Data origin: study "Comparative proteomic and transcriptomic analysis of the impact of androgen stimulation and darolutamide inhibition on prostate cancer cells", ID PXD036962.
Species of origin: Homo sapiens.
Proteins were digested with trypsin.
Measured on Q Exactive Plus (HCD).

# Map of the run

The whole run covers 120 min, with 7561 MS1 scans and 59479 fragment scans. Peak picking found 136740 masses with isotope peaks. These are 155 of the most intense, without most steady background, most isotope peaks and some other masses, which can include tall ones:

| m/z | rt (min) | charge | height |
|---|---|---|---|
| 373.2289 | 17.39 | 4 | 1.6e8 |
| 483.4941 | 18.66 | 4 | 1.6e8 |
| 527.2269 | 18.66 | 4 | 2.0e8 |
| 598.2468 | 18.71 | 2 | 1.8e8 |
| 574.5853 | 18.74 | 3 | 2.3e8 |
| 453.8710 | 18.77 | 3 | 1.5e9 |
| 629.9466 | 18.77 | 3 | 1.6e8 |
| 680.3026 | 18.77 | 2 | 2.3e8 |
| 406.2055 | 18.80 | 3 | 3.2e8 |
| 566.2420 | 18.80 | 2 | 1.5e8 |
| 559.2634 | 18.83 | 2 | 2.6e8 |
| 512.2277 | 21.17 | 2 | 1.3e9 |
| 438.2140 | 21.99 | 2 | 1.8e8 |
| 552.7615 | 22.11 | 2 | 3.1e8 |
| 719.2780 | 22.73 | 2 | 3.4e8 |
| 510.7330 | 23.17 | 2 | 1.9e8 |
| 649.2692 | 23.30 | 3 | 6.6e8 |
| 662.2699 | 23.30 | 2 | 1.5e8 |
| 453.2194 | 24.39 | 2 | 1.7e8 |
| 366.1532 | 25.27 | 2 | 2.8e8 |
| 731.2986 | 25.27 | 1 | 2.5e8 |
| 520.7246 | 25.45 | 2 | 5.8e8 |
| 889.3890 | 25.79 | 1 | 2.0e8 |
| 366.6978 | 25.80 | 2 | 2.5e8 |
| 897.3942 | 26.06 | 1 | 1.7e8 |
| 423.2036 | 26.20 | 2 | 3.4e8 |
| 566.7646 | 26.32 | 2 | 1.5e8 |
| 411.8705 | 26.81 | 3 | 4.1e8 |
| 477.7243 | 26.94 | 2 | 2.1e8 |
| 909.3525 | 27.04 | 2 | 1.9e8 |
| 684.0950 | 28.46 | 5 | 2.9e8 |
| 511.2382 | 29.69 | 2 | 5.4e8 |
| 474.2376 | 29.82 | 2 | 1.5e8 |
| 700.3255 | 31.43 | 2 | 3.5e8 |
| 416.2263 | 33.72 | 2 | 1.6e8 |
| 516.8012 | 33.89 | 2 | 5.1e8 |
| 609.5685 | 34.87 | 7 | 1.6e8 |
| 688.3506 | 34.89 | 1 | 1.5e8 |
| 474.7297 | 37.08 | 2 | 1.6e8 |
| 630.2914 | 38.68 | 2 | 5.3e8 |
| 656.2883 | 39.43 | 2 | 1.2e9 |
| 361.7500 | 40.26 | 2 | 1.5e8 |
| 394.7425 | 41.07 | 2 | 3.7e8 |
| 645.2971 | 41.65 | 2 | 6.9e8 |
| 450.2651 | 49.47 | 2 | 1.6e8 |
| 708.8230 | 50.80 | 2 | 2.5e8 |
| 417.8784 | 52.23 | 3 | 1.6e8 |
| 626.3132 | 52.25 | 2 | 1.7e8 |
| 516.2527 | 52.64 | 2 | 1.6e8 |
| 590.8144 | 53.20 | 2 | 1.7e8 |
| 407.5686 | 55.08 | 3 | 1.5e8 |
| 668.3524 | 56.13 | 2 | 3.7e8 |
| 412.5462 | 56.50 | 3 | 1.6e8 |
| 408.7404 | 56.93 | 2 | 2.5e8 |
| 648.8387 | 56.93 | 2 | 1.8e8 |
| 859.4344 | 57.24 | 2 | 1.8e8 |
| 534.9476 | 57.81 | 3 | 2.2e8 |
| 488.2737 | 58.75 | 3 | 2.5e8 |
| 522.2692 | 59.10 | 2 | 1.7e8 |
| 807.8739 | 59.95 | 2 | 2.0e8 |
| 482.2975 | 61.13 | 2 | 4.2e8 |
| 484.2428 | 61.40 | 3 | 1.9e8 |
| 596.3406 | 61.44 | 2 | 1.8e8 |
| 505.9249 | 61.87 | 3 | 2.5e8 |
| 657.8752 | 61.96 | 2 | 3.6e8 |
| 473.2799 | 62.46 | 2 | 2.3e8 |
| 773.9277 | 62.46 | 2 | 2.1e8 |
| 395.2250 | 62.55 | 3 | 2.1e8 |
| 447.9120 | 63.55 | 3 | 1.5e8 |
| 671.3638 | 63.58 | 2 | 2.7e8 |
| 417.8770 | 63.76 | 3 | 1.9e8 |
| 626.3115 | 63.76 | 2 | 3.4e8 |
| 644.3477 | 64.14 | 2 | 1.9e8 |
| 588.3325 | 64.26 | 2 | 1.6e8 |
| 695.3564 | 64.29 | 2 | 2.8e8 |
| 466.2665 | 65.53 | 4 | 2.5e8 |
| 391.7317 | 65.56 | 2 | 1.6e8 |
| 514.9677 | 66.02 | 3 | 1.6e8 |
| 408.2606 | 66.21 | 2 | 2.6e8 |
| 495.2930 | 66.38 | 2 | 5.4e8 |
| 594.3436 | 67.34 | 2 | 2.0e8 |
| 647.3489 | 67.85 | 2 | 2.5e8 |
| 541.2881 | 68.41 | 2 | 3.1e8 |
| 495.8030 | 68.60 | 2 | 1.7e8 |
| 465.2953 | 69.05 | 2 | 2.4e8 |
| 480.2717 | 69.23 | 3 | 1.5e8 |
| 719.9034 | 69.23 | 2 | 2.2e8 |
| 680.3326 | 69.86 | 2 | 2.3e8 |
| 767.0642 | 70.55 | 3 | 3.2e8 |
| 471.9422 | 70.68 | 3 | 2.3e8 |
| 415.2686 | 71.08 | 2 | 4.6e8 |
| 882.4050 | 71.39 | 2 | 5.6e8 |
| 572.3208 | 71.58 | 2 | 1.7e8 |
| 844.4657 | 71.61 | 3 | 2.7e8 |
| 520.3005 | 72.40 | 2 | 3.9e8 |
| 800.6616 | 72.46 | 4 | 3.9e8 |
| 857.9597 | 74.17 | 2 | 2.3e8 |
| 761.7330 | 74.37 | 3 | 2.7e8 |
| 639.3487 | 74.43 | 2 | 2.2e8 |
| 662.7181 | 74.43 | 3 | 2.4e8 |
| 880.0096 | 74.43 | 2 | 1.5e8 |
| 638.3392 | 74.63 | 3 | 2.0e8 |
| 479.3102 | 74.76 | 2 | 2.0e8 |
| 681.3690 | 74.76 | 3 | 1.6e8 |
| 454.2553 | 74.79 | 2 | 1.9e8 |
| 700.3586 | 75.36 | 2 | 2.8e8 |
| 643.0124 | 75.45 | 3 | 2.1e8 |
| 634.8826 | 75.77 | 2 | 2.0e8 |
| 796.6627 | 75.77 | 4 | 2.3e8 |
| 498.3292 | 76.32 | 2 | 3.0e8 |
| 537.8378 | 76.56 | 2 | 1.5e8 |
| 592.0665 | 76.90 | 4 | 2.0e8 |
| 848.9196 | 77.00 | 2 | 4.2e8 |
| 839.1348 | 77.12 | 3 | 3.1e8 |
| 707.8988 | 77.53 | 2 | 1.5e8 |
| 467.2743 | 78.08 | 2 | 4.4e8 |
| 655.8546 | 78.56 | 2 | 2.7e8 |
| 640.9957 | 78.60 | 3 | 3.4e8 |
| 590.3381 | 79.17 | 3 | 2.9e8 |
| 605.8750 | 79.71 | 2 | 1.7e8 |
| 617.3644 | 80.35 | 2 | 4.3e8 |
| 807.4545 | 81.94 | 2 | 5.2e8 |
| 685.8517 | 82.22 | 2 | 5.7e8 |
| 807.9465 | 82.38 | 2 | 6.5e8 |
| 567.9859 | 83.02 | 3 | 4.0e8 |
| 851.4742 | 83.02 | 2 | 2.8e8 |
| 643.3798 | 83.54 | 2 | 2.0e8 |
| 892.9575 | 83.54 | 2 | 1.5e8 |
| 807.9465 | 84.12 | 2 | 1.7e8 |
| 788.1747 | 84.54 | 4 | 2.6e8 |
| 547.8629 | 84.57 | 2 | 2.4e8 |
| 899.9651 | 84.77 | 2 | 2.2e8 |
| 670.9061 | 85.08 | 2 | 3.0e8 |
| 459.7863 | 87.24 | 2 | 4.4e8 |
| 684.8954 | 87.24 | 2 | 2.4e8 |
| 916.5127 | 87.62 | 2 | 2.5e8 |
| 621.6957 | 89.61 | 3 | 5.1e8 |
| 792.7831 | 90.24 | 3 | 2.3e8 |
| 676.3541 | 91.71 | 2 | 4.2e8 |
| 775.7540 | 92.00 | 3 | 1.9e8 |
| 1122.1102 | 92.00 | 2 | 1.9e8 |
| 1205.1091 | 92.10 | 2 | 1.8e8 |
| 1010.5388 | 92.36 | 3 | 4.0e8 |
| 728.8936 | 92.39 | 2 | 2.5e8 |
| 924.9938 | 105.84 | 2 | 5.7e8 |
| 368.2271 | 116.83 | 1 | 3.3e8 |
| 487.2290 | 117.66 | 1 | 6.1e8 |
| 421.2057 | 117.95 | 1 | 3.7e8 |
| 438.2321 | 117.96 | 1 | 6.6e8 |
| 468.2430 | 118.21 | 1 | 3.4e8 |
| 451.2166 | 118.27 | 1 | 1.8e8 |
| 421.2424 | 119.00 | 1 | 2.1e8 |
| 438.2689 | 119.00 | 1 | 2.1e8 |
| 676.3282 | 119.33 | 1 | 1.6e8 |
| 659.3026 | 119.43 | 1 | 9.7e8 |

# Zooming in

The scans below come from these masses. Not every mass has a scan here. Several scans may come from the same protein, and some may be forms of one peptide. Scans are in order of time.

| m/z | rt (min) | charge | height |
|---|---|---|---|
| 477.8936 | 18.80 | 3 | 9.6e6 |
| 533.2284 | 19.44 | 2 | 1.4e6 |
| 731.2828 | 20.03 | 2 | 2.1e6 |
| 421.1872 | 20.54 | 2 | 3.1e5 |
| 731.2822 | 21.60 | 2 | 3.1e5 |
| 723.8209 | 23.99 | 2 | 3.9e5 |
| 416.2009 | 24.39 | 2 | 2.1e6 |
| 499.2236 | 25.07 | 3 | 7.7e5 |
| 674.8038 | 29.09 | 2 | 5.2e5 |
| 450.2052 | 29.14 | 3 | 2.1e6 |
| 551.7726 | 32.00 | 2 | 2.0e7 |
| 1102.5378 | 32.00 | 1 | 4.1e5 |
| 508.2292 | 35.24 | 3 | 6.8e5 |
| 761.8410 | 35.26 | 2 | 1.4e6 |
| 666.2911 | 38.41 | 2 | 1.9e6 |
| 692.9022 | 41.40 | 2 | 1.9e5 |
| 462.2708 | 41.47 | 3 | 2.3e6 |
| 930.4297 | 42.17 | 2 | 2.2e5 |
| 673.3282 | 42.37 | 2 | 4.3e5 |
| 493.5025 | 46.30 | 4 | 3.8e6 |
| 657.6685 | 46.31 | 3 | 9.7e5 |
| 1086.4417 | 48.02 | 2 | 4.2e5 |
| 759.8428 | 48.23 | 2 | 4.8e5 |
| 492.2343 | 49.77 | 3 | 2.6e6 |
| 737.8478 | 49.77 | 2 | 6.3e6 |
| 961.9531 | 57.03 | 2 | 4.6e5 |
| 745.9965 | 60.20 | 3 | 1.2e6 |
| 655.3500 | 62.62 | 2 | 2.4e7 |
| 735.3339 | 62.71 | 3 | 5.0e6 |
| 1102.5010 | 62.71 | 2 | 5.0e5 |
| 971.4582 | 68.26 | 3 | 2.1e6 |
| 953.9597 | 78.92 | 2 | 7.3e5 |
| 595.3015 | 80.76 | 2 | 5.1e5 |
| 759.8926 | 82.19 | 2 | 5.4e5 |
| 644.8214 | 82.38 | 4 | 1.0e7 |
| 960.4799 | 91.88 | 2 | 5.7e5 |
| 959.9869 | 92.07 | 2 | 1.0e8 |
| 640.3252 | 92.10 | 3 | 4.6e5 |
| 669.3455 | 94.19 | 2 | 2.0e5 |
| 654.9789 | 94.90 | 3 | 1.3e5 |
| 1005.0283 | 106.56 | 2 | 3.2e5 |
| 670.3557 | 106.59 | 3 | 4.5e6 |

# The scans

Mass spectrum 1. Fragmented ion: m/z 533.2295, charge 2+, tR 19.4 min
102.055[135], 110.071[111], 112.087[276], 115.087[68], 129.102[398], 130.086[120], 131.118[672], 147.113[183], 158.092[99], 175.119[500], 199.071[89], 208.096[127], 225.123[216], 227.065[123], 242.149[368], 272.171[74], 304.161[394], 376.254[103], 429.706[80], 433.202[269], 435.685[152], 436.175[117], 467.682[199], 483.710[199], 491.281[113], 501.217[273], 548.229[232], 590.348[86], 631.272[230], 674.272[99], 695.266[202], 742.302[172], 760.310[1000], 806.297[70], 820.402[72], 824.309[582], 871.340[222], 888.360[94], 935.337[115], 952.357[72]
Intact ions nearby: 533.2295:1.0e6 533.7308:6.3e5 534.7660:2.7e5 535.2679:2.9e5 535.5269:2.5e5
Fragment assignments: 175.119 y1, 304.161 y2, 433.202 y3, 548.229 y4, 695.266 y5, 824.309 y6, 952.357 y7, 242.149 b2, 158.092 y1-NH3, 760.310 y6-CH4SO, 806.297 y6-H2O, 935.337 y7-NH3, 467.682 y7-H2O^2+, 225.123 b2-NH3, 102.055 immonium E, 112.087 immonium R-NH3
Leading candidate: LQEM[Oxidation]DEER - 99%

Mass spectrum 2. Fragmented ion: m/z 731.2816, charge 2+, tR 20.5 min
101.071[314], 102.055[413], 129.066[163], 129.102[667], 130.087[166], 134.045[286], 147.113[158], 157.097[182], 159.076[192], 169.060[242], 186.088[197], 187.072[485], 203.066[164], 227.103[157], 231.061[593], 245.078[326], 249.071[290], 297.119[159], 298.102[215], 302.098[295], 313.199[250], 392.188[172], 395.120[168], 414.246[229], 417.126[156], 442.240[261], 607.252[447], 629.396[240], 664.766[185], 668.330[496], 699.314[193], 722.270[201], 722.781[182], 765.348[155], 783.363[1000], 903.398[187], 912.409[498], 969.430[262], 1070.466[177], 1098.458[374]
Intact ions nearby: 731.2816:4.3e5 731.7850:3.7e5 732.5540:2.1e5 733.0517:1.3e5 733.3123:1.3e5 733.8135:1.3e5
Fragment assignments: 134.045 y1, 249.071 y2, 157.097 b1, 313.199 b2, 442.240 b3, 668.330 b5, 783.363 b6, 392.188 b6^2+, 912.409 b7, 969.430 b8, 607.252 b10^2+, 664.766 b11^2+, 231.061 y2-H2O, 765.348 b6-H2O, 129.102 a1, 414.246 a3, 159.076 int(EG-CO), 169.060 int(EG-H2O), 187.072 int(EG), 227.103 int(EP), 245.078 int(ED), 302.098 int(DEG), 417.126 int(GEDD), 102.055 immonium E
Leading candidate: [Formyl]-KREPEDEGEDDD - 90%

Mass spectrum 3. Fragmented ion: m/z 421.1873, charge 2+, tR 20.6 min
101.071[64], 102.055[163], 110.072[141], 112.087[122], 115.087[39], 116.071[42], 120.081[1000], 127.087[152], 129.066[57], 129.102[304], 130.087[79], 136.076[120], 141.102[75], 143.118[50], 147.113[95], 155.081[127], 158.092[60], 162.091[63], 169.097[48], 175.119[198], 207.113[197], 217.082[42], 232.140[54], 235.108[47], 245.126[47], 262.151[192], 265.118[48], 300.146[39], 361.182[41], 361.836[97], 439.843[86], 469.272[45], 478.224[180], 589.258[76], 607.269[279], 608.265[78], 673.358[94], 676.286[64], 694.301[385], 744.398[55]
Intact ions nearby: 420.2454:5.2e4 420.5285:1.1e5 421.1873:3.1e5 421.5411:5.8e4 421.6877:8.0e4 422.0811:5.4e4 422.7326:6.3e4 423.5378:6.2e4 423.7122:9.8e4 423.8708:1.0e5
Fragment assignments: 175.119 y1, 262.151 y2, 478.224 y4, 607.269 y5, 694.301 y6, 235.108 b2, 158.092 y1-NH3, 245.126 y2-NH3, 589.258 y5-H2O, 676.286 y6-H2O, 207.113 a2, 217.082 int(SE), 102.055 immonium E, 112.087 immonium R-NH3, 120.081 immonium F
Leading candidate: FSESESR - 95%

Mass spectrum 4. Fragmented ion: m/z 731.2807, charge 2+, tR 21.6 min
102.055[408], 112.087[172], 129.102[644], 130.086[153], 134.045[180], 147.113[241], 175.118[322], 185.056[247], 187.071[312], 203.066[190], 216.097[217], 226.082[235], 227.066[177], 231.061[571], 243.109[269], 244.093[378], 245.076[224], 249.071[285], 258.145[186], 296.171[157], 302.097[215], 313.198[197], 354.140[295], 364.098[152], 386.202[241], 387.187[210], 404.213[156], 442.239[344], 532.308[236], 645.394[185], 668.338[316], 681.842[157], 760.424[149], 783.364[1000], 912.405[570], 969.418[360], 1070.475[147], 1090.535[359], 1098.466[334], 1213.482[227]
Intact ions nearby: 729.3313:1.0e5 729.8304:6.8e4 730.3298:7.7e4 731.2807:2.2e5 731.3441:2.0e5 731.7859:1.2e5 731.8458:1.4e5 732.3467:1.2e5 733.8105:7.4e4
Same precursor as scan 2. Shared peaks include scan 2's b2, b3, b5, b6, b7, b8, y1 and y2.
Fragment assignments: 134.045 y1, 249.071 y2, 364.098 y3, 313.198 b2, 442.239 b3, 668.338 b5, 783.364 b6, 912.405 b7, 969.418 b8, 1098.466 b9, 1213.482 b10, 231.061 y2-H2O, 296.171 b2-NH3, 129.102 a1, 1070.475 a9, 187.071 int(EG), 227.066 int(ED-H2O), 245.076 int(ED), 302.097 int(DEG), 102.055 immonium E, 112.087 immonium R-NH3
Leading candidate: [Formyl]-KREPEDEGEDDD - 60%; else K[Formyl]REPEDEGEDDD - 15%; else anything else - 25%
The fragments leave the site open.

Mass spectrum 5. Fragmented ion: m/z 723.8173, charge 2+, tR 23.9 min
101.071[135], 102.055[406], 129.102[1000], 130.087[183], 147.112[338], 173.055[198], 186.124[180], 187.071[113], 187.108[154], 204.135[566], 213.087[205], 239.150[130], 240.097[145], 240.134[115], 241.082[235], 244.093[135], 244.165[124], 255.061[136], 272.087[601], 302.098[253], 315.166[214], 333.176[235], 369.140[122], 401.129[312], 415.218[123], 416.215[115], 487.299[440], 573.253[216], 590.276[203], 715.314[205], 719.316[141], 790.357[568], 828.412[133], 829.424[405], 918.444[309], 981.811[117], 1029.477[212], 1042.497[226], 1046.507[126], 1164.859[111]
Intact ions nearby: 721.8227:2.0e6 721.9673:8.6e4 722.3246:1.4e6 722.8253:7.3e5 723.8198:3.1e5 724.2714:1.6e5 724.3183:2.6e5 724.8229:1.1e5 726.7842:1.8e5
Fragment assignments: 147.112 y1, 204.135 y2, 333.176 y3, 590.276 y5, 719.316 y6, 790.357 y7, 918.444 y8, 1046.507 y9, 272.087 b2, 401.129 b3, 129.102 y1-H2O, 130.087 y1-NH3, 186.124 y2-H2O, 187.108 y2-NH3, 315.166 y3-H2O, 573.253 y5-NH3, 1029.477 y9-NH3, 255.061 b2-NH3, 244.093 a2, 715.314 p-NH3^2+, 187.071 int(EG), 101.071 immonium Q, 102.055 immonium E
Leading candidate: [Formyl]-NEEQKAEQEEGK - 90%

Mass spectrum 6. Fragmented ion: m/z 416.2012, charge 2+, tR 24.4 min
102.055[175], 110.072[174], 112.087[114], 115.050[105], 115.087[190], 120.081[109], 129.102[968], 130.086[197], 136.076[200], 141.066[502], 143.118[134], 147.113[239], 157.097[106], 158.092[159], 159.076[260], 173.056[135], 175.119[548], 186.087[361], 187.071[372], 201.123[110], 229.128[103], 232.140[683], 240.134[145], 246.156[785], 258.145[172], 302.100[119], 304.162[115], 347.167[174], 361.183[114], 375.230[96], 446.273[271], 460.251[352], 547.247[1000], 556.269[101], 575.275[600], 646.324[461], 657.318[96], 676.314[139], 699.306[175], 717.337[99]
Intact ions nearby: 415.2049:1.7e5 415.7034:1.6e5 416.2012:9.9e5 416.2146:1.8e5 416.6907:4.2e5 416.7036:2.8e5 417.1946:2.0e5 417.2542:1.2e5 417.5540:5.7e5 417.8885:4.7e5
Fragment assignments: 175.119 y1, 232.140 y2, 347.167 y3, 460.251 y4, 575.275 y5, 115.050 b2, 186.087 b3, 158.092 a3, 112.087 immonium R-NH3
Leading candidate: GGAADLDGR - 99%

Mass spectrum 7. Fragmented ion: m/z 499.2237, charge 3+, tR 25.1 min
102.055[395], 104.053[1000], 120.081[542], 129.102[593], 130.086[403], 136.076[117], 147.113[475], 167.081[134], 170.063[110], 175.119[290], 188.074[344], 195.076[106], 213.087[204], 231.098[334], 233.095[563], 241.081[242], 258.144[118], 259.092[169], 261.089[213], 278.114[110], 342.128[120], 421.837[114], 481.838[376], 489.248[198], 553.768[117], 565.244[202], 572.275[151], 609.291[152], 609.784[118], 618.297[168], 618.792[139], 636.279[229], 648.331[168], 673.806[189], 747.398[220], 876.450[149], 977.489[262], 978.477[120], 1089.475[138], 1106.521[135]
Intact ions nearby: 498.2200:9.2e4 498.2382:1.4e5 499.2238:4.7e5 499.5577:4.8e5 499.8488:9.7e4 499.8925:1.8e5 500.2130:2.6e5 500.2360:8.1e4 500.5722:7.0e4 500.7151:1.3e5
Fragment assignments: 147.113 y1, 648.331 y5, 747.398 y6, 876.450 y7, 977.489 y8, 489.248 y8^2+, 1106.521 y9, 553.768 y9^2+, 618.297 y10^2+, 261.089 b2, 129.102 y1-H2O, 130.086 y1-NH3, 258.144 y2-H2O, 609.291 y10-H2O^2+, 609.784 y10-NH3^2+, 673.806 y11-H2O^2+, 233.095 a2, 213.087 int(ET-H2O), 231.098 int(ET), 241.081 int(EE-H2O), 259.092 int(EE), 102.055 immonium E, 104.053 immonium M
Leading candidate: MEEETEVRESEK - 99%

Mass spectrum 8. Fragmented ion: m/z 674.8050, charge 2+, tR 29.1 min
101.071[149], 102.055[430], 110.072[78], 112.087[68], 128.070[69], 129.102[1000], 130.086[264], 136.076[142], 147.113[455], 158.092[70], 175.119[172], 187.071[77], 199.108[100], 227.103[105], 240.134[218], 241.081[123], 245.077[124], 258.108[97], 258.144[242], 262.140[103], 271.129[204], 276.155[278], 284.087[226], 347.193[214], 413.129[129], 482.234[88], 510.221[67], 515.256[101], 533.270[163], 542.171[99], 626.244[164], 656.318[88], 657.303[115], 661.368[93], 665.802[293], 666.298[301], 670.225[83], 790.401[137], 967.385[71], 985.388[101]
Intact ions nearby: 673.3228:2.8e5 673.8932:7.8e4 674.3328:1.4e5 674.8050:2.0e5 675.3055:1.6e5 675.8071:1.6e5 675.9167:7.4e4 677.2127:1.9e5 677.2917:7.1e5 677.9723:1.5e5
Fragment assignments: 147.113 y1, 276.155 y2, 347.193 y3, 533.270 y4, 661.368 y5, 790.401 y6, 129.102 y1-H2O, 130.086 y1-NH3, 258.144 y2-H2O, 515.256 y4-H2O, 284.087 b3-NH3, 413.129 b4-NH3, 542.171 b5-NH3, 670.225 b6-H2O, 985.388 b8-NH3, 101.071 a1, 158.092 a2, 665.802 p-H2O^2+, 666.298 p-NH3^2+, 245.077 int(DE), 102.055 immonium E
Leading candidate: QGDEEEKWAEK - 99%

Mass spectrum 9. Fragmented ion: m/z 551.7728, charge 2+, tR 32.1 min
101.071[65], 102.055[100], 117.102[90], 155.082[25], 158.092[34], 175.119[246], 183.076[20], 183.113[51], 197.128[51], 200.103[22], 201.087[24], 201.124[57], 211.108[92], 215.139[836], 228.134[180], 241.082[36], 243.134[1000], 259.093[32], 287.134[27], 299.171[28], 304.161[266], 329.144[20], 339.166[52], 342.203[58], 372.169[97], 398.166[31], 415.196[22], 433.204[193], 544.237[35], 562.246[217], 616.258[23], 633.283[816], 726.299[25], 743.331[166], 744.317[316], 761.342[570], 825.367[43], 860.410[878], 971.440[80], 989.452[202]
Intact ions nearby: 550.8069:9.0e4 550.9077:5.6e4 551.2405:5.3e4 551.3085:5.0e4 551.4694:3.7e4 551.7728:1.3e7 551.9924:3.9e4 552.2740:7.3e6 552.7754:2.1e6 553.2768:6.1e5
Fragment assignments: 175.119 y1, 304.161 y2, 433.204 y3, 562.246 y4, 633.283 y5, 761.342 y6, 860.410 y7, 989.452 y8, 243.134 b2, 342.203 b3, 158.092 y1-NH3, 287.134 y2-NH3, 415.196 y3-H2O, 544.237 y4-H2O, 616.258 y5-NH3, 743.331 y6-H2O, 744.317 y6-NH3, 372.169 y6-H2O^2+, 971.440 y8-H2O, 215.139 a2, 183.076 int(AE-H2O), 200.103 int(QA), 201.087 int(AE), 228.134 int(VQ), 241.082 int(EE-H2O), 259.093 int(EE), 299.171 int(VQA), 329.144 int(QAE), 101.071 immonium Q, 102.055 immonium E
Leading candidate: LEVQAEEER - 99%

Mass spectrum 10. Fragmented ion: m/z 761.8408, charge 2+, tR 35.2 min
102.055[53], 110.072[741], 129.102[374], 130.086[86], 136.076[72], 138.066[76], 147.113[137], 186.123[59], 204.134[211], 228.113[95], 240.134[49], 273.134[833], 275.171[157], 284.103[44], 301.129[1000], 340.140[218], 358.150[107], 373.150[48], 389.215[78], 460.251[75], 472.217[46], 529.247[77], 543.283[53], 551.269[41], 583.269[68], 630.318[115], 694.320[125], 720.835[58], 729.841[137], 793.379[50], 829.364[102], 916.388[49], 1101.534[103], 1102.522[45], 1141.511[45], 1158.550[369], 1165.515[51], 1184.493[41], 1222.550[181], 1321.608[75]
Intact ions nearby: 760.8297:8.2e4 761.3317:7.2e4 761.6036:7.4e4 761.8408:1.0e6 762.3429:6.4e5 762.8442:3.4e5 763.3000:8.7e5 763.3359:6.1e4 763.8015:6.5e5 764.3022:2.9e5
Fragment assignments: 147.113 y1, 204.134 y2, 275.171 y3, 389.215 y4, 460.251 y5, 694.320 y7, 793.379 y8, 583.269 y11^2+, 1222.550 y12, 301.129 b2, 358.150 b3, 829.364 b7, 916.388 b8, 129.102 y1-H2O, 130.086 y1-NH3, 186.123 y2-H2O, 630.318 y7-CH4SO, 1101.534 y11-CH4SO, 551.269 y11-CH4SO^2+, 1158.550 y12-CH4SO, 1321.608 y13-CH4SO, 340.140 b3-H2O, 273.134 a2, 729.841 p-CH4SO^2+, 373.150 int(PGW[Dioxidation]), 472.217 int(PGW[Dioxidation]V), 110.072 immonium H, 136.076 immonium Y
Leading candidate: HYGPGW[Dioxidation]VSM[Oxidation]ANAGK - 85%; else anything else - 15%

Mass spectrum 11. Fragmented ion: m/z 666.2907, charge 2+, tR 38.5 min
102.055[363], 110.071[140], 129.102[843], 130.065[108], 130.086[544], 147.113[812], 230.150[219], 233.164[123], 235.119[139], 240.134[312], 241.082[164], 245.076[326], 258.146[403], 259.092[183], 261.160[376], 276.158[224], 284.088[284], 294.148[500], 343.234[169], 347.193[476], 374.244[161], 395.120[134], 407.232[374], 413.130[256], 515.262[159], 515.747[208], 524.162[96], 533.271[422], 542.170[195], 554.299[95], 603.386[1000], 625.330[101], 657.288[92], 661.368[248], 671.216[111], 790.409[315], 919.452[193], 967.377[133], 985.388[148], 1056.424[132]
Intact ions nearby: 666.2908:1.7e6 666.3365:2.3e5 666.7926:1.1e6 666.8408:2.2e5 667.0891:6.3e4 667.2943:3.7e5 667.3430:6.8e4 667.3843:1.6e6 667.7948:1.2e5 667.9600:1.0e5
Compared with scan 8, the neutral mass is about 17.03 Da lighter. Shared peaks include that scan's y1, y2, y3, y4, y5 and y6.
Fragment assignments: 147.113 y1, 276.158 y2, 347.193 y3, 533.271 y4, 661.368 y5, 790.409 y6, 919.452 y7, 284.088 b3, 413.130 b4, 542.170 b5, 671.216 b6, 985.388 b8, 1056.424 b9, 129.102 y1-H2O, 130.086 y1-NH3, 258.146 y2-H2O, 515.262 y4-H2O, 515.747 y8-H2O^2+, 395.120 b4-H2O, 524.162 b5-H2O, 967.377 b8-H2O, 657.288 p-H2O^2+, 241.082 int(EE-H2O), 245.076 int(DE), 259.092 int(EE), 102.055 immonium E
Leading candidate: [Gln->pyro-Glu]-QGDEEEKWAEK - 99%

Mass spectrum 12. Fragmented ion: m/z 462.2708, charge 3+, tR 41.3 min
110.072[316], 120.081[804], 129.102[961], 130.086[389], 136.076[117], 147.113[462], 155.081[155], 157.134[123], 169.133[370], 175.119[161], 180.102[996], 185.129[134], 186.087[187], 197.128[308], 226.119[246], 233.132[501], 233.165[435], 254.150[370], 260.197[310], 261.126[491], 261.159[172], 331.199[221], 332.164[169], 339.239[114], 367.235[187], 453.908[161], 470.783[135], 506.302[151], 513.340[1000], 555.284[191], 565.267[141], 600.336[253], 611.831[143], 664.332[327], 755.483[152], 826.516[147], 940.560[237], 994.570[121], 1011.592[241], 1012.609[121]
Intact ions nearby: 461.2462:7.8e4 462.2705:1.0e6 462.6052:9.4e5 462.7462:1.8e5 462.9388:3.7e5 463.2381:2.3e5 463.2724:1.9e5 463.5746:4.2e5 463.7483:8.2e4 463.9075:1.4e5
Fragment assignments: 147.113 y1, 260.197 y2, 513.340 y5, 755.483 y7, 826.516 y8, 940.560 y9, 470.783 y9^2+, 1011.592 y10, 506.302 y10^2+, 261.126 b2, 129.102 y1-H2O, 130.086 y1-NH3, 994.570 y10-NH3, 197.128 b2-CH4SO, 233.132 a2, 254.150 int(PGV), 332.164 int(M[Oxidation]IA), 367.235 int(PGVL)
Leading candidate: IM[Oxidation]IANANKPGVLK - 99%

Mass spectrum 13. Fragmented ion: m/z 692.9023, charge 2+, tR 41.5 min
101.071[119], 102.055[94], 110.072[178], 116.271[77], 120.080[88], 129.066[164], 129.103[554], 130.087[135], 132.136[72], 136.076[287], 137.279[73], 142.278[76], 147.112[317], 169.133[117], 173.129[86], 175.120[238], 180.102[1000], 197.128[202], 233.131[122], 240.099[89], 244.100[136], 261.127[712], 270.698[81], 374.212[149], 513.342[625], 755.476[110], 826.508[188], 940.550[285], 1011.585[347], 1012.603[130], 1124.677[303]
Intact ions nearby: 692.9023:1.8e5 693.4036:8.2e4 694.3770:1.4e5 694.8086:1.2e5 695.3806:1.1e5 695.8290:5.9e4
Same neutral mass as scan 12, at another charge and at about the same time. Shared peaks include that scan's b2, y1, y5, y7, y8, y9 and y10.
Fragment assignments: 147.112 y1, 513.342 y5, 755.476 y7, 826.508 y8, 940.550 y9, 1011.585 y10, 1124.677 y11, 261.127 b2, 374.212 b3, 129.103 y1-H2O, 130.087 y1-NH3, 197.128 b2-CH4SO, 233.131 a2
Leading candidate: IM[Oxidation]IANANKPGVLK - 99%

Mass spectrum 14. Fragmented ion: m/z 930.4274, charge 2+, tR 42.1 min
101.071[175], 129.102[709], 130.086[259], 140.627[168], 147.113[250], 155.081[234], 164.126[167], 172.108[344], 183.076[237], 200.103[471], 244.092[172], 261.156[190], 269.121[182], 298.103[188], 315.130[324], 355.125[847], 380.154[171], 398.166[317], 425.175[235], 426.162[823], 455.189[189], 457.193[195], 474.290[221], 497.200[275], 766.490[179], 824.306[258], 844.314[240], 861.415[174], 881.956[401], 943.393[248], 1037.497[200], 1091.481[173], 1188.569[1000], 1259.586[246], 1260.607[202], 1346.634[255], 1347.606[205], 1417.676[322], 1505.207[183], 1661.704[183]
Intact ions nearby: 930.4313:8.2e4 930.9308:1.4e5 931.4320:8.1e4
Fragment assignments: 147.113 y1, 474.290 y4, 861.415 y7, 1188.569 y10, 1259.586 y11, 1346.634 y12, 1417.676 y13, 200.103 b2, 315.130 b3, 129.102 y1-H2O, 130.086 y1-NH3, 183.076 b2-NH3, 298.103 b3-NH3, 355.125 b4-NH3, 425.175 b5-H2O, 426.162 b5-NH3, 497.200 b6-NH3, 101.071 a1, 172.108 a2, 244.092 int(ADG), 457.193 int(PTEE)
Leading candidate: QADGAASAPTEEEEEVVK - 99%

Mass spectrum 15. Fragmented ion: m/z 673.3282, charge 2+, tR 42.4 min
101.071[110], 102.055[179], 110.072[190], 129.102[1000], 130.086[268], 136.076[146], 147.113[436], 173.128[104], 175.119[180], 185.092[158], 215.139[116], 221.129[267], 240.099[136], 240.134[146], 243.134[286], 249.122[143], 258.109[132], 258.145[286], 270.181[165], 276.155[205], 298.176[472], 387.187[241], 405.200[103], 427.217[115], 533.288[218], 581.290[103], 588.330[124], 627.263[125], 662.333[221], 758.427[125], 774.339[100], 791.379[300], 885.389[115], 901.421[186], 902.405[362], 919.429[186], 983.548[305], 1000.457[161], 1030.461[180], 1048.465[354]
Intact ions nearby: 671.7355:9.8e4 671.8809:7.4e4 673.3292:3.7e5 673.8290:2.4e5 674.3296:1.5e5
Fragment assignments: 147.113 y1, 276.155 y2, 405.200 y3, 533.288 y4, 662.333 y5, 791.379 y6, 919.429 y7, 1048.465 y8, 581.290 y9^2+, 185.092 b2, 298.176 b3, 427.217 b4, 129.102 y1-H2O, 130.086 y1-NH3, 258.145 y2-H2O, 387.187 y3-H2O, 774.339 y6-NH3, 901.421 y7-H2O, 902.405 y7-NH3, 1030.461 y8-H2O, 270.181 a3, 215.139 int(LE-CO), 240.099 int(EQ-H2O), 243.134 int(LE), 258.109 int(EQ), 101.071 immonium Q, 102.055 immonium E
Leading candidate: [Formyl]-GVLEQEEKEEK - 90%

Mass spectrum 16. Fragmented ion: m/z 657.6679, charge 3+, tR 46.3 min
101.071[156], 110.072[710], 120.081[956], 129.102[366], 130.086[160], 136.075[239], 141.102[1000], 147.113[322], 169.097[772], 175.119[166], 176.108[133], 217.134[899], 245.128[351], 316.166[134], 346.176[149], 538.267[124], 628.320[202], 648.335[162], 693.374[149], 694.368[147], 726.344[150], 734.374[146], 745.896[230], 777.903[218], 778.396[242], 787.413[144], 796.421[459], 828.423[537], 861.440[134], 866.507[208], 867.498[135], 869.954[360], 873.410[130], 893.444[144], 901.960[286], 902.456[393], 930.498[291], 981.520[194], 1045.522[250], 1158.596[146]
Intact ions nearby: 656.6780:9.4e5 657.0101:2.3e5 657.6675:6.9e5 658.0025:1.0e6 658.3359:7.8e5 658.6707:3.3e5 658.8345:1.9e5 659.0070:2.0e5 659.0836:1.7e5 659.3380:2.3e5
Fragment assignments: 147.113 y1, 538.267 y4, 694.368 y5, 930.498 y7, 1045.522 y8, 1158.596 y9, 648.335 y10^2+, 734.374 y12^2+, 777.903 y13^2+, 828.423 y14^2+, 901.960 y15^2+, 169.097 b2, 316.166 b3, 129.102 y1-H2O, 130.086 y1-NH3, 981.520 y8-CH4SO, 745.896 y13-CH4SO^2+, 796.421 y14-CH4SO^2+, 869.954 y15-CH4SO^2+, 893.444 y15-NH3^2+, 141.102 a2, 217.134 int(PF-CO), 245.128 int(PF), 346.176 int(PFT), 110.072 immonium H, 120.081 immonium F, 902.456 y15^2+ iso1
Leading candidate: APFTSATHLDHVRPM[Oxidation]FK - 99%

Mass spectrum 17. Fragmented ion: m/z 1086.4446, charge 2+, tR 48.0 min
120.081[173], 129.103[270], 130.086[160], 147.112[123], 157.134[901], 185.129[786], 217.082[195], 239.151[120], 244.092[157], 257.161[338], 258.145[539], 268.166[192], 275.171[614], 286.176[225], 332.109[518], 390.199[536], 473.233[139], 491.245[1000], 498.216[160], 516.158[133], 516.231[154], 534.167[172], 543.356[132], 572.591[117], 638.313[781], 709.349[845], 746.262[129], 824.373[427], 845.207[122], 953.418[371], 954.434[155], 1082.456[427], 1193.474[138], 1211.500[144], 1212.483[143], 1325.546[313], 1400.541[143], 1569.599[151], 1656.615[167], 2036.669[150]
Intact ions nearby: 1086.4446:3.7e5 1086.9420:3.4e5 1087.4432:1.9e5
Fragment assignments: 147.112 y1, 275.171 y2, 390.199 y3, 491.245 y4, 638.313 y5, 709.349 y6, 824.373 y7, 953.418 y8, 1082.456 y9, 1211.500 y10, 1325.546 y11, 1569.599 y13, 185.129 b2, 286.176 b3, 516.231 b5, 129.103 y1-H2O, 130.086 y1-NH3, 257.161 y2-H2O, 258.145 y2-NH3, 473.233 y4-H2O, 1193.474 y10-H2O, 268.166 b3-H2O, 498.216 b5-H2O, 157.134 a2, 217.082 int(TD), 244.092 int(EN), 332.109 int(TDD), 120.081 immonium F
Leading candidate: ALTDDSDENEEEDAFTDQK - 99%

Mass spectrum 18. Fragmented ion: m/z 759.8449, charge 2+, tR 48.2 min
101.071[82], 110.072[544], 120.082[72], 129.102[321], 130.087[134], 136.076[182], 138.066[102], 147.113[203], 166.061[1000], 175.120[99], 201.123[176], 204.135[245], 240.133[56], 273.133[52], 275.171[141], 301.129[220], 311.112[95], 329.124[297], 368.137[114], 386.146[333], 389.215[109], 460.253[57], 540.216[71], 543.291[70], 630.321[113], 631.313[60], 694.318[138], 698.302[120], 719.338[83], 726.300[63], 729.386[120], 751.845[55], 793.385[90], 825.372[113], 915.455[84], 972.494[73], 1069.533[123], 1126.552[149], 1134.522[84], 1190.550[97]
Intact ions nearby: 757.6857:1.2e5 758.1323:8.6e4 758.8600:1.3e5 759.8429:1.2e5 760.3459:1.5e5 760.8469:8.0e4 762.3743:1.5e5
Against scan 10, the neutral mass is about 3.99 Da lighter. Recurring here: that scan's y1, y2, y3, y4, y5, y7 and y8. Shifted by that mass: that scan's b7 to 825.372.
Fragment assignments: 147.113 y1, 204.135 y2, 275.171 y3, 389.215 y4, 460.253 y5, 694.318 y7, 793.385 y8, 1190.550 y12, 166.061 b1, 329.124 b2, 386.146 b3, 540.216 b5, 726.300 b6, 825.372 b7, 129.102 y1-H2O, 130.087 y1-NH3, 543.291 y6-CH4SO, 630.321 y7-CH4SO, 729.386 y8-CH4SO, 972.494 y10-CH4SO, 311.112 b2-H2O, 368.137 b3-H2O, 138.066 a1, 301.129 a2, 698.302 a6, 110.072 immonium H, 136.076 immonium Y
Leading candidate: [Formyl]-HYGPGWVSM[Oxidation]ANAGK - 85%; else anything else - 15%

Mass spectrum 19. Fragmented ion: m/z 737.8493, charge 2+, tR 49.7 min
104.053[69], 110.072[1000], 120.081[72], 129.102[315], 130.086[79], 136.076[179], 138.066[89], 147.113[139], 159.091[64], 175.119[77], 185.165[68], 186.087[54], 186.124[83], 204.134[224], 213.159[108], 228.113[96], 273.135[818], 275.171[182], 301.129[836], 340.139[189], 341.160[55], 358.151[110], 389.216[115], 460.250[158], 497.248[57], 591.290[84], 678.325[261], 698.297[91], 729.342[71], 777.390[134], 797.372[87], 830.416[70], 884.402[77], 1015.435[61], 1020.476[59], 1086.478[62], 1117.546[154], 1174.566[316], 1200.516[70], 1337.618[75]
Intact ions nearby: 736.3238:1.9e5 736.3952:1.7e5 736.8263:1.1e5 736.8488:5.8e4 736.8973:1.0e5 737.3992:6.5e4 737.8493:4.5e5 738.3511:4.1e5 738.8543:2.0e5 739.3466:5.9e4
Compared with scan 18, the neutral mass is about 43.99 Da lighter. Shared peaks include that scan's y1, y2, y3, y4 and y5.
Fragment assignments: 147.113 y1, 204.134 y2, 275.171 y3, 389.216 y4, 460.250 y5, 591.290 y6, 678.325 y7, 777.390 y8, 1117.546 y11, 1174.566 y12, 1337.618 y13, 301.129 b2, 358.151 b3, 698.297 b6, 797.372 b7, 884.402 b8, 1015.435 b9, 1086.478 b10, 1200.516 b11, 129.102 y1-H2O, 130.086 y1-NH3, 186.124 y2-H2O, 340.139 b3-H2O, 273.135 a2, 729.342 p-NH3^2+, 186.087 int(AN), 341.160 int(PGW), 104.053 immonium M, 110.072 immonium H, 136.076 immonium Y, 159.091 immonium W
Leading candidate: HYGPGWVSMANAGK - 99%

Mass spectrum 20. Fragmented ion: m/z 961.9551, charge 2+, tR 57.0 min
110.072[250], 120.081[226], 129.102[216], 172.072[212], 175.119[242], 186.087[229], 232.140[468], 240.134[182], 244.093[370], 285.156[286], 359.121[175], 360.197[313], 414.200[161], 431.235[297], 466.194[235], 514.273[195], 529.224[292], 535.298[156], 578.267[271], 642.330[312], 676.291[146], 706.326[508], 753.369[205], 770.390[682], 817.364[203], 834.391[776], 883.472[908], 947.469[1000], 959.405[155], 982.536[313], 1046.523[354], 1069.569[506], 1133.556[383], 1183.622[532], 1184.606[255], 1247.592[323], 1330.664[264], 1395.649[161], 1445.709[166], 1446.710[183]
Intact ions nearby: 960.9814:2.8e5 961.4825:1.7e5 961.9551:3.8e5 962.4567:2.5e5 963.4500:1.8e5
Fragment assignments: 175.119 y1, 232.140 y2, 360.197 y3, 431.235 y4, 578.267 y5, 706.326 y6, 834.391 y7, 947.469 y8, 1046.523 y9, 1133.556 y10, 1247.592 y11, 285.156 b3, 414.200 b4, 529.224 b5, 676.291 b6, 514.273 y5-CH4SO, 642.330 y6-CH4SO, 770.390 y7-CH4SO, 817.364 y7-NH3, 883.472 y8-CH4SO, 982.536 y9-CH4SO, 1069.569 y10-CH4SO, 1445.709 y13-CH4SO, 959.405 b9-NH3, 172.072 int(GN), 186.087 int(QG), 244.093 int(NE), 359.121 int(NED), 120.081 immonium F, 1446.710 y13-CH4SO iso1
Leading candidate: LGNEDFNSVIQQM[Oxidation]AQGR - 99%

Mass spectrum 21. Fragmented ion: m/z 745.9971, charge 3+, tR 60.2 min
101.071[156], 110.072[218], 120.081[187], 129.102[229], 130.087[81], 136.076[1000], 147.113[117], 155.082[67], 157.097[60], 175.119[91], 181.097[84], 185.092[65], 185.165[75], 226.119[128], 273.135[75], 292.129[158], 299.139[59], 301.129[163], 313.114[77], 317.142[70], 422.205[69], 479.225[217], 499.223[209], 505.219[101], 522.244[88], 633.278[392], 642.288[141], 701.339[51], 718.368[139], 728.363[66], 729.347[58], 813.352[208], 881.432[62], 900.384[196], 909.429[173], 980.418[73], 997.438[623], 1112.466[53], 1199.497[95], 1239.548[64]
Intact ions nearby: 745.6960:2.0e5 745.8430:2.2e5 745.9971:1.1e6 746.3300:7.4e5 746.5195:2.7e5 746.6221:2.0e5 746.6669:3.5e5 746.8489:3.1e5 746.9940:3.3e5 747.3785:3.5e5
Fragment assignments: 147.113 y1, 422.205 y3, 479.225 y4, 642.288 y5, 813.352 y7, 900.384 y8, 997.438 y9, 499.223 y9^2+, 1112.466 y10, 1199.497 y11, 301.129 b2, 505.219 b4, 633.278 b5, 317.142 b5^2+, 909.429 b7, 1239.548 b10, 129.102 y1-H2O, 130.087 y1-NH3, 980.418 y9-NH3, 273.135 a2, 881.432 a7, 157.097 int(PS-CO), 185.092 int(PS), 292.129 int(YQ), 101.071 immonium Q, 110.072 immonium H, 120.081 immonium F, 136.076 immonium Y
Leading candidate: HYGFQLYQSDPSGNYGGW[Dioxidation]K - 90%

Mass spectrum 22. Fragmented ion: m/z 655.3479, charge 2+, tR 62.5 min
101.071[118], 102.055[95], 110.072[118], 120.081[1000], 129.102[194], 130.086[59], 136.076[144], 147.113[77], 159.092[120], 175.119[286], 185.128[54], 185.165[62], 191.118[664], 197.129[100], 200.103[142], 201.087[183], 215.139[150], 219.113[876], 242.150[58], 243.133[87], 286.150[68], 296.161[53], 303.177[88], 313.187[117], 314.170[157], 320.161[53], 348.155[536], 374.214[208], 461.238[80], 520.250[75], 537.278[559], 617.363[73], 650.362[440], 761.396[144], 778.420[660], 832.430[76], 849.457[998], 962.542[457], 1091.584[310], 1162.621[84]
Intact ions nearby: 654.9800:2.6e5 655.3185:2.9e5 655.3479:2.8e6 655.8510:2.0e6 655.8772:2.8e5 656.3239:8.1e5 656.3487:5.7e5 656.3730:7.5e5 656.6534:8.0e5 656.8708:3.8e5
Fragment assignments: 175.119 y1, 303.177 y2, 374.214 y3, 537.278 y4, 650.362 y5, 778.420 y6, 849.457 y7, 962.542 y8, 1091.584 y9, 1162.621 y10, 219.113 b2, 348.155 b3, 461.238 b4, 286.150 y2-NH3, 520.250 y4-NH3, 761.396 y6-NH3, 832.430 y7-NH3, 191.118 a2, 320.161 a3, 185.128 int(LA), 200.103 int(AQ), 201.087 int(AE), 215.139 int(EL-CO), 242.150 int(QI), 243.133 int(EL), 296.161 int(AEL-H2O), 313.187 int(LAQ), 314.170 int(AEL), 101.071 immonium Q, 102.055 immonium E, 120.081 immonium F, 136.076 immonium Y
Leading candidate: FAELAQIYAQR - 99%

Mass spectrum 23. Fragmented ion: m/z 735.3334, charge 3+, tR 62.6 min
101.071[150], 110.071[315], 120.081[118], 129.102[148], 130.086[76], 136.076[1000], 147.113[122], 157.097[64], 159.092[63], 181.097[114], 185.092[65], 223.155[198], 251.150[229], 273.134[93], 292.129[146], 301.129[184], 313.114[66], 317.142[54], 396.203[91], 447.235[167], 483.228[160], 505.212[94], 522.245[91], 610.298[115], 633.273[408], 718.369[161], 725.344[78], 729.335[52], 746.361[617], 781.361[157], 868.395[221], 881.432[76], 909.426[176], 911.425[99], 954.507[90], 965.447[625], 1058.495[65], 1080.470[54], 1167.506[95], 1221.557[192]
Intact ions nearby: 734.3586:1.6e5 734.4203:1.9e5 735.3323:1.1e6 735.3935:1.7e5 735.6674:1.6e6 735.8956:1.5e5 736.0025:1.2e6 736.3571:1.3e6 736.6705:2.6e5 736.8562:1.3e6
Compared with scan 21, the neutral mass is about 31.99 Da lighter. The peaks in common include scan 21's b2, b5, b5^2+, b7 and y1. Moved by the same mass: scan 21's y4 to 447.235, y5 to 610.298, y7 to 781.361, y8 to 868.395, y9 to 965.447.
Fragment assignments: 147.113 y1, 447.235 y4, 610.298 y5, 781.361 y7, 868.395 y8, 965.447 y9, 483.228 y9^2+, 1080.470 y10, 1167.506 y11, 301.129 b2, 633.273 b5, 317.142 b5^2+, 746.361 b6, 909.426 b7, 129.102 y1-H2O, 130.086 y1-NH3, 273.134 a2, 718.369 a6, 881.432 a7, 729.335 p-H2O^3+, 157.097 int(PS-CO), 185.092 int(PS), 292.129 int(YQ), 101.071 immonium Q, 110.071 immonium H, 120.081 immonium F, 136.076 immonium Y, 159.092 immonium W
Leading candidate: HYGFQLYQSDPSGNYGGWK - 99%

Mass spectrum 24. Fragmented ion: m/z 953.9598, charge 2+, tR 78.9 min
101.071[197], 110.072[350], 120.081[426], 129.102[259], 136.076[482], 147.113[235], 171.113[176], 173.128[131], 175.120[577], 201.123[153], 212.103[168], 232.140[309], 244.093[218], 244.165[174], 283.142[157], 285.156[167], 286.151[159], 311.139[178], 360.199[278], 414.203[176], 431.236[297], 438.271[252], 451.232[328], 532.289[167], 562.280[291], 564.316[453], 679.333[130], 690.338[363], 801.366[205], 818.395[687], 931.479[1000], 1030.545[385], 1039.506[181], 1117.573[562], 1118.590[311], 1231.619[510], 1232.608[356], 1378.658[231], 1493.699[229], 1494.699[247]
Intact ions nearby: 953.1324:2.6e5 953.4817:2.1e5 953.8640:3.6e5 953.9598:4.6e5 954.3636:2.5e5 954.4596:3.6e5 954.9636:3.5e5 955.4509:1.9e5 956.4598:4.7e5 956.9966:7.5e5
Compared with scan 20, the neutral mass is about 15.99 Da lighter. Recurring here: that scan's b3, b4, y1, y2, y3 and y4. Shifted by that mass: that scan's y5 to 562.280, y6 to 690.338, y7 to 818.395, y8 to 931.479, y9 to 1030.545.
Fragment assignments: 175.120 y1, 232.140 y2, 360.199 y3, 431.236 y4, 562.280 y5, 690.338 y6, 818.395 y7, 931.479 y8, 1030.545 y9, 1117.573 y10, 1231.619 y11, 171.113 b2, 285.156 b3, 414.203 b4, 801.366 y7-NH3, 244.093 int(NE), 101.071 immonium Q, 120.081 immonium F
Leading candidate: LGNEDFNSVIQQMAQGR - 99%

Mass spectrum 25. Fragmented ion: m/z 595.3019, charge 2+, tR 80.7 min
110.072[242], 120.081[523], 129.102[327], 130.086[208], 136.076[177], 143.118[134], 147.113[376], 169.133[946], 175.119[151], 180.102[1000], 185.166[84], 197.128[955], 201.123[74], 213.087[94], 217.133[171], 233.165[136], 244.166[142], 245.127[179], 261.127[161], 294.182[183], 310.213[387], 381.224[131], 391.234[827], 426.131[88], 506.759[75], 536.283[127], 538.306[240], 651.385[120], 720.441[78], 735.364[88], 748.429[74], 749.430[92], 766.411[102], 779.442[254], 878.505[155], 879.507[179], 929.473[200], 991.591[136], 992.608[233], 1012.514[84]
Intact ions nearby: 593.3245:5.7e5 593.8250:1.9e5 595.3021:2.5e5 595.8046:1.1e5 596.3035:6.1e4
Fragment assignments: 147.113 y1, 294.182 y2, 391.234 y3, 538.306 y4, 651.385 y5, 766.411 y6, 929.473 y7, 261.127 b2, 129.102 y1-H2O, 130.086 y1-NH3, 1012.514 y8-CH4SO, 197.128 b2-CH4SO, 426.131 int(M[Oxidation]YD), 120.081 immonium F, 136.076 immonium Y
Leading candidate: IM[Oxidation]YDIFPFK - 99%

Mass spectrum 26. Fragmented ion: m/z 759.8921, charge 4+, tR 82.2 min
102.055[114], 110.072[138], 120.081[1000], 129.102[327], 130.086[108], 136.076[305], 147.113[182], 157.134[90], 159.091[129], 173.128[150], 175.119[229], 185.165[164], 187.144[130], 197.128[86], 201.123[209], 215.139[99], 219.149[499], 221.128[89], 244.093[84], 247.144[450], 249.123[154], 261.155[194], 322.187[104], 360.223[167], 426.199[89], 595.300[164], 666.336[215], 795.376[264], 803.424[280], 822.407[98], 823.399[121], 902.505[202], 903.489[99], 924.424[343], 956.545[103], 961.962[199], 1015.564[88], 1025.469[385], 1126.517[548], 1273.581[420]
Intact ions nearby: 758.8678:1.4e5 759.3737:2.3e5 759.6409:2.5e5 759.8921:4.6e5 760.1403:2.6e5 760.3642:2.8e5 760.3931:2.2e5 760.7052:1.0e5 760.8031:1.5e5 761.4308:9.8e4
Fragment assignments: 147.113 y1, 261.155 y2, 360.223 y3, 803.424 y7, 902.505 y8, 956.545 b8, 823.399 b14^2+, 129.102 y1-H2O, 130.086 y1-NH3, 102.055 immonium E, 110.072 immonium H, 120.081 immonium F, 136.076 immonium Y
Leading candidate: KTHLYTLVM[Oxidation]NPDDTFEVLVDQTVVNK via the M+1 peak - 90%

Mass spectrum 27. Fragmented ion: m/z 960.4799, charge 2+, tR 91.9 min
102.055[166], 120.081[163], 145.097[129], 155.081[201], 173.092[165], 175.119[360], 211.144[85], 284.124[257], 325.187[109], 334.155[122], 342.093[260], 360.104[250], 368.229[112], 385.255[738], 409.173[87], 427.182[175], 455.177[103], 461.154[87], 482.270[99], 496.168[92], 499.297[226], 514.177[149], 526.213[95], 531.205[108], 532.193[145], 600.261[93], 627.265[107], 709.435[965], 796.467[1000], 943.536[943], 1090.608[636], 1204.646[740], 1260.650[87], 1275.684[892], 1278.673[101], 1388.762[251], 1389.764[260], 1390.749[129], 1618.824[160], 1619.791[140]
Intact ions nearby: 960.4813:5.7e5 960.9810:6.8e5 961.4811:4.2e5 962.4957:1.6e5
Fragment assignments: 175.119 y1, 385.255 y3, 499.297 y4, 709.435 y6, 796.467 y7, 943.536 y8, 1090.608 y9, 1204.646 y10, 1275.684 y11, 1388.762 y12, 1618.824 y14, 173.092 b2, 532.193 b5, 368.229 y3-NH3, 482.270 y4-NH3, 155.081 b2-H2O, 284.124 b3-H2O, 514.177 b5-H2O, 627.265 b6-H2O, 145.097 a2, 211.144 int(PL), 325.187 int(PLN), 342.093 int(EN[Deamidated]D-H2O), 360.104 int(EN[Deamidated]D), 461.154 int(TEN[Deamidated]D), 102.055 immonium E, 120.081 immonium F, 1389.764 y12 iso1
Leading candidate: ATEN[Deamidated]DIANFFSPLNPIR - 95%

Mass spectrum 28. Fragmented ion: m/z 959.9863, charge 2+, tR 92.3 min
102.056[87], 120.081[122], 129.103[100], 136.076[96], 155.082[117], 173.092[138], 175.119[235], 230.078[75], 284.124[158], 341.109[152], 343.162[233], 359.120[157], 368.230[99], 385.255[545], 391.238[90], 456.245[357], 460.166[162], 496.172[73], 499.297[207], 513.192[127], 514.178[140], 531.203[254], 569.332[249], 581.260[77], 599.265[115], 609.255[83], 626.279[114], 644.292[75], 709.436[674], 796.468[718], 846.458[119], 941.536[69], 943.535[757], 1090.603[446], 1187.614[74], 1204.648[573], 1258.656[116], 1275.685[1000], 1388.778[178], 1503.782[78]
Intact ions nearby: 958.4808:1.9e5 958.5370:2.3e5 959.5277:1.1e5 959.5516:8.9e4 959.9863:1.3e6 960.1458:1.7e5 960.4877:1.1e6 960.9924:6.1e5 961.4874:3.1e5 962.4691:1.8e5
Against scan 27, this peptide measures about 0.99 Da lighter. The peaks in common include that scan's y4, y6, y7, y8, y9, y10, y11 and y12. Moved by the same mass: that scan's b5 to 531.203.
Fragment assignments: 175.119 y1, 385.255 y3, 499.297 y4, 709.436 y6, 796.468 y7, 943.535 y8, 1090.603 y9, 1204.648 y10, 1275.685 y11, 1388.778 y12, 1503.782 y13, 173.092 b2, 531.203 b5, 644.292 b6, 368.230 y3-NH3, 1187.614 y10-NH3, 1258.656 y11-NH3, 155.082 b2-H2O, 284.124 b3-H2O, 513.192 b5-H2O, 514.178 b5-NH3, 626.279 b6-H2O, 230.078 int(ND), 341.109 int(END-H2O), 343.162 int(NDI), 359.120 int(END), 460.166 int(TEND), 102.056 immonium E, 120.081 immonium F
Leading candidate: ATENDIANFFSPLNPIR - 99%

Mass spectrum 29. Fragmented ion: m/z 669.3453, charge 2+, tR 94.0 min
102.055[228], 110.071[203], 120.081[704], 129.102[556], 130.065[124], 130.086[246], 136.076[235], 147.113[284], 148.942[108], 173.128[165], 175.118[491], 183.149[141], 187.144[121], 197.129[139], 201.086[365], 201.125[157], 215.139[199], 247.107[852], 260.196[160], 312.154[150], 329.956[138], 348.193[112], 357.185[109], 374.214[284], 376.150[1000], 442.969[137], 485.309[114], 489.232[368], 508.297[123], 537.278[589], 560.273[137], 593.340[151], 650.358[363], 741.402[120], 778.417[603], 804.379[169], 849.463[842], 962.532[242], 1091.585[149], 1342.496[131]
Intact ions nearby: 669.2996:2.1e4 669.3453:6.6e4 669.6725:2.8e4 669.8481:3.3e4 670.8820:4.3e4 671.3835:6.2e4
Against scan 22, the neutral mass is about 27.99 Da heavier. Recurring here: scan 22's y1, y3, y4, y5, y6, y7, y8 and y9. Moved by the same mass: that scan's b2 to 247.107, b3 to 376.150, b4 to 489.232.
Fragment assignments: 175.118 y1, 374.214 y3, 537.278 y4, 650.358 y5, 778.417 y6, 849.463 y7, 962.532 y8, 1091.585 y9, 247.107 b2, 376.150 b3, 489.232 b4, 560.273 b5, 357.185 y3-NH3, 201.086 int(AE), 348.193 int(IYA), 102.055 immonium E, 120.081 immonium F, 136.076 immonium Y
Leading candidate: [Formyl]-FAELAQIYAQR - 90%

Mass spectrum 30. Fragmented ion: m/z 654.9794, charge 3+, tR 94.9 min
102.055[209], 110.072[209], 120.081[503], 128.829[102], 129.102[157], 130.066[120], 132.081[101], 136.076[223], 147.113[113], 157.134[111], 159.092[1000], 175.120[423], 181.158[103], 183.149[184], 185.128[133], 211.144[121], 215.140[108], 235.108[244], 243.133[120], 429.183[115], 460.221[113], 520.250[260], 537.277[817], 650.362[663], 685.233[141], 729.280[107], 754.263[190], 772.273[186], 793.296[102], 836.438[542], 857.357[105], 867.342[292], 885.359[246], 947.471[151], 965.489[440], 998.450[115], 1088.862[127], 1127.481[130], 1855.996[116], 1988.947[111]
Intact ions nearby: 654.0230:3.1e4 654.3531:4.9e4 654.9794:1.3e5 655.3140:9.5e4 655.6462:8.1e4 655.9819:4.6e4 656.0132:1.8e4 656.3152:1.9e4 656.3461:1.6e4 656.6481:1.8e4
Fragment assignments: 175.120 y1, 537.277 y4, 650.362 y5, 836.438 y6, 965.489 y7, 685.233 b6, 772.273 b7, 885.359 b8, 998.450 b9, 1127.481 b10, 520.250 y4-NH3, 947.471 y7-H2O, 754.263 b7-H2O, 867.342 b8-H2O, 102.055 a1, 857.357 a8, 215.140 int(LE-CO), 243.133 int(LE), 110.072 immonium H, 120.081 immonium F, 159.092 immonium W
Leading candidate: ESSHEDSLLEWLNTFR - 99%

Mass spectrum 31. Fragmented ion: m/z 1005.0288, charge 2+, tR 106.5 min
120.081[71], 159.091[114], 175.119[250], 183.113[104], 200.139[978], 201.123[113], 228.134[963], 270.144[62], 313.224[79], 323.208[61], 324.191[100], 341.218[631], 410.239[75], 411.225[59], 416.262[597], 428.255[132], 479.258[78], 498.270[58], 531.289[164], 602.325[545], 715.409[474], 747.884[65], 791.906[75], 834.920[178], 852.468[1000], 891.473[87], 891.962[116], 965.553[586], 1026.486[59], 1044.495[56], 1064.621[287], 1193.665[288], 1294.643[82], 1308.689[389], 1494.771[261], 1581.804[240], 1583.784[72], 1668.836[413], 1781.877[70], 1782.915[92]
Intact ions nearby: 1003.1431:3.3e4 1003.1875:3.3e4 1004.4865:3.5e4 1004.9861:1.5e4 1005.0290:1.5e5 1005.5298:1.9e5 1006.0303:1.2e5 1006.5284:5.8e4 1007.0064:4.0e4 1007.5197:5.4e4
Fragment assignments: 175.119 y1, 416.262 y3, 531.289 y4, 602.325 y5, 715.409 y6, 852.468 y7, 965.553 y8, 1064.621 y9, 1193.665 y10, 1308.689 y11, 1494.771 y12, 747.884 y12^2+, 1581.804 y13, 1668.836 y14, 834.920 y14^2+, 228.134 b2, 341.218 b3, 428.255 b4, 1044.495 b9, 1294.643 b11, 323.208 b3-H2O, 324.191 b3-NH3, 410.239 b4-H2O, 411.225 b4-NH3, 1026.486 b9-H2O, 200.139 a2, 313.224 a3, 183.113 int(LS-H2O), 201.123 int(LS), 479.258 int(EVIH), 159.091 immonium W
Leading candidate: NLLSSWDEVIHIADQLR - 99%

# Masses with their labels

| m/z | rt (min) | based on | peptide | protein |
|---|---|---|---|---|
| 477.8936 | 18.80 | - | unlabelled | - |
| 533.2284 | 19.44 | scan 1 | LQEM[Oxidation]DEER | PATJ |
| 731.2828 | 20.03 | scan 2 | [Formyl]-KREPEDEGEDDD | ANP32A |
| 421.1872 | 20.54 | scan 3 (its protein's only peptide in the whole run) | FSESESR | KIAA1671 (rests on one peptide) |
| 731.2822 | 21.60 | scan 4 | [Formyl]-KREPEDEGEDDD (uncertain) | ANP32A, if the peptide is right |
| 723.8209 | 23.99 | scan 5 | [Formyl]-NEEQKAEQEEGK | PNN |
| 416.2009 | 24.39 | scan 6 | GGAADLDGR | PATJ |
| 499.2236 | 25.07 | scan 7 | MEEETEVRESEK | PNN |
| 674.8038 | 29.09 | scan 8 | QGDEEEKWAEK | SMAD5 (or a close relative) |
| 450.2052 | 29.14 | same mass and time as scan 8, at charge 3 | QGDEEEKWAEK | SMAD5 (or a close relative) |
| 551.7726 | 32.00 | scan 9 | LEVQAEEER | PNN |
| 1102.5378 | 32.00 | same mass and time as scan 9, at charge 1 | LEVQAEEER | PNN |
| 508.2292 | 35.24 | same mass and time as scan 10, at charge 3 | HYGPGW[Dioxidation]VSM[Oxidation]ANAGK | PPIB |
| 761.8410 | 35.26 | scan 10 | HYGPGW[Dioxidation]VSM[Oxidation]ANAGK | PPIB |
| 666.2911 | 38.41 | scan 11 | [Gln->pyro-Glu]-QGDEEEKWAEK | SMAD5 (or a close relative) |
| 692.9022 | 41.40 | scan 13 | IM[Oxidation]IANANKPGVLK | CLGN |
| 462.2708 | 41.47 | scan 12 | IM[Oxidation]IANANKPGVLK | CLGN |
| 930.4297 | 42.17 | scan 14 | QADGAASAPTEEEEEVVK | FARP1 |
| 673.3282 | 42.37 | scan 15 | [Formyl]-GVLEQEEKEEK | CLGN |
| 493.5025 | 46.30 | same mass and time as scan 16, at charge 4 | APFTSATHLDHVRPM[Oxidation]FK | ARFGEF2 |
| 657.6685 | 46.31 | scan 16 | APFTSATHLDHVRPM[Oxidation]FK | ARFGEF2 |
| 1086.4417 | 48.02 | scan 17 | ALTDDSDENEEEDAFTDQK | PATJ |
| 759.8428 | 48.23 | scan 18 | [Formyl]-HYGPGWVSM[Oxidation]ANAGK | PPIB |
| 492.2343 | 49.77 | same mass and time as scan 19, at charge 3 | HYGPGWVSMANAGK | PPIB |
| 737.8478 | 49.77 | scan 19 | HYGPGWVSMANAGK | PPIB |
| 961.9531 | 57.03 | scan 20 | LGNEDFNSVIQQM[Oxidation]AQGR | PATJ |
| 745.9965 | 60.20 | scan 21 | HYGFQLYQSDPSGNYGGW[Dioxidation]K | PSMA4 |
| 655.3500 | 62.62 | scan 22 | FAELAQIYAQR | NIT2 |
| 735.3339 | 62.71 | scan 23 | HYGFQLYQSDPSGNYGGWK | PSMA4 |
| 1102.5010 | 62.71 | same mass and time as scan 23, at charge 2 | HYGFQLYQSDPSGNYGGWK | PSMA4 |
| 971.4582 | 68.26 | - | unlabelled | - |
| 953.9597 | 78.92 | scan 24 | LGNEDFNSVIQQMAQGR | PATJ |
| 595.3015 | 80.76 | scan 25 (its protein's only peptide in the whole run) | IM[Oxidation]YDIFPFK | INTS13 (rests on one peptide) |
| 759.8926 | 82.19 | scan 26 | KTHLYTLVM[Oxidation]NPDDTFEVLVDQTVVNK via the M+1 peak | CLGN |
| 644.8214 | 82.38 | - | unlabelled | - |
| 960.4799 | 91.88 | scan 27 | ATEN[Deamidated]DIANFFSPLNPIR | HNRNPH3 |
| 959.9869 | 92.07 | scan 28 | ATENDIANFFSPLNPIR | HNRNPH3 |
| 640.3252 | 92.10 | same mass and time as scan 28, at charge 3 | ATENDIANFFSPLNPIR | HNRNPH3 |
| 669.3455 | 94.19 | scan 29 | [Formyl]-FAELAQIYAQR | NIT2 |
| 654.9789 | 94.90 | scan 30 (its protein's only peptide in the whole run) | ESSHEDSLLEWLNTFR | RNF6 (rests on one peptide) |
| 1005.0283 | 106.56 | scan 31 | NLLSSWDEVIHIADQLR | TBCE |
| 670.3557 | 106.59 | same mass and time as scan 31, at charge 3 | NLLSSWDEVIHIADQLR | TBCE |

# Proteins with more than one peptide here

- Scans 1, 6, 17, 20 and 24: 4 peptides of InaD-like protein (PATJ, Q8NI35). These scans cover residues 114-130, 861-868, 1207-1225 and 1565-1573 of its 1801 residues.
- Scans 5, 7 and 9: 3 peptides of Pinin (PNN, Q9H307). These scans cover residues 177-185, 300-311 and 366-377 of its 717 residues.
- Scans 12, 13, 15 and 26: 3 peptides of Calmegin (CLGN, O14967). These scans cover residues 225-250, 448-460 and 517-527 of its 610 residues.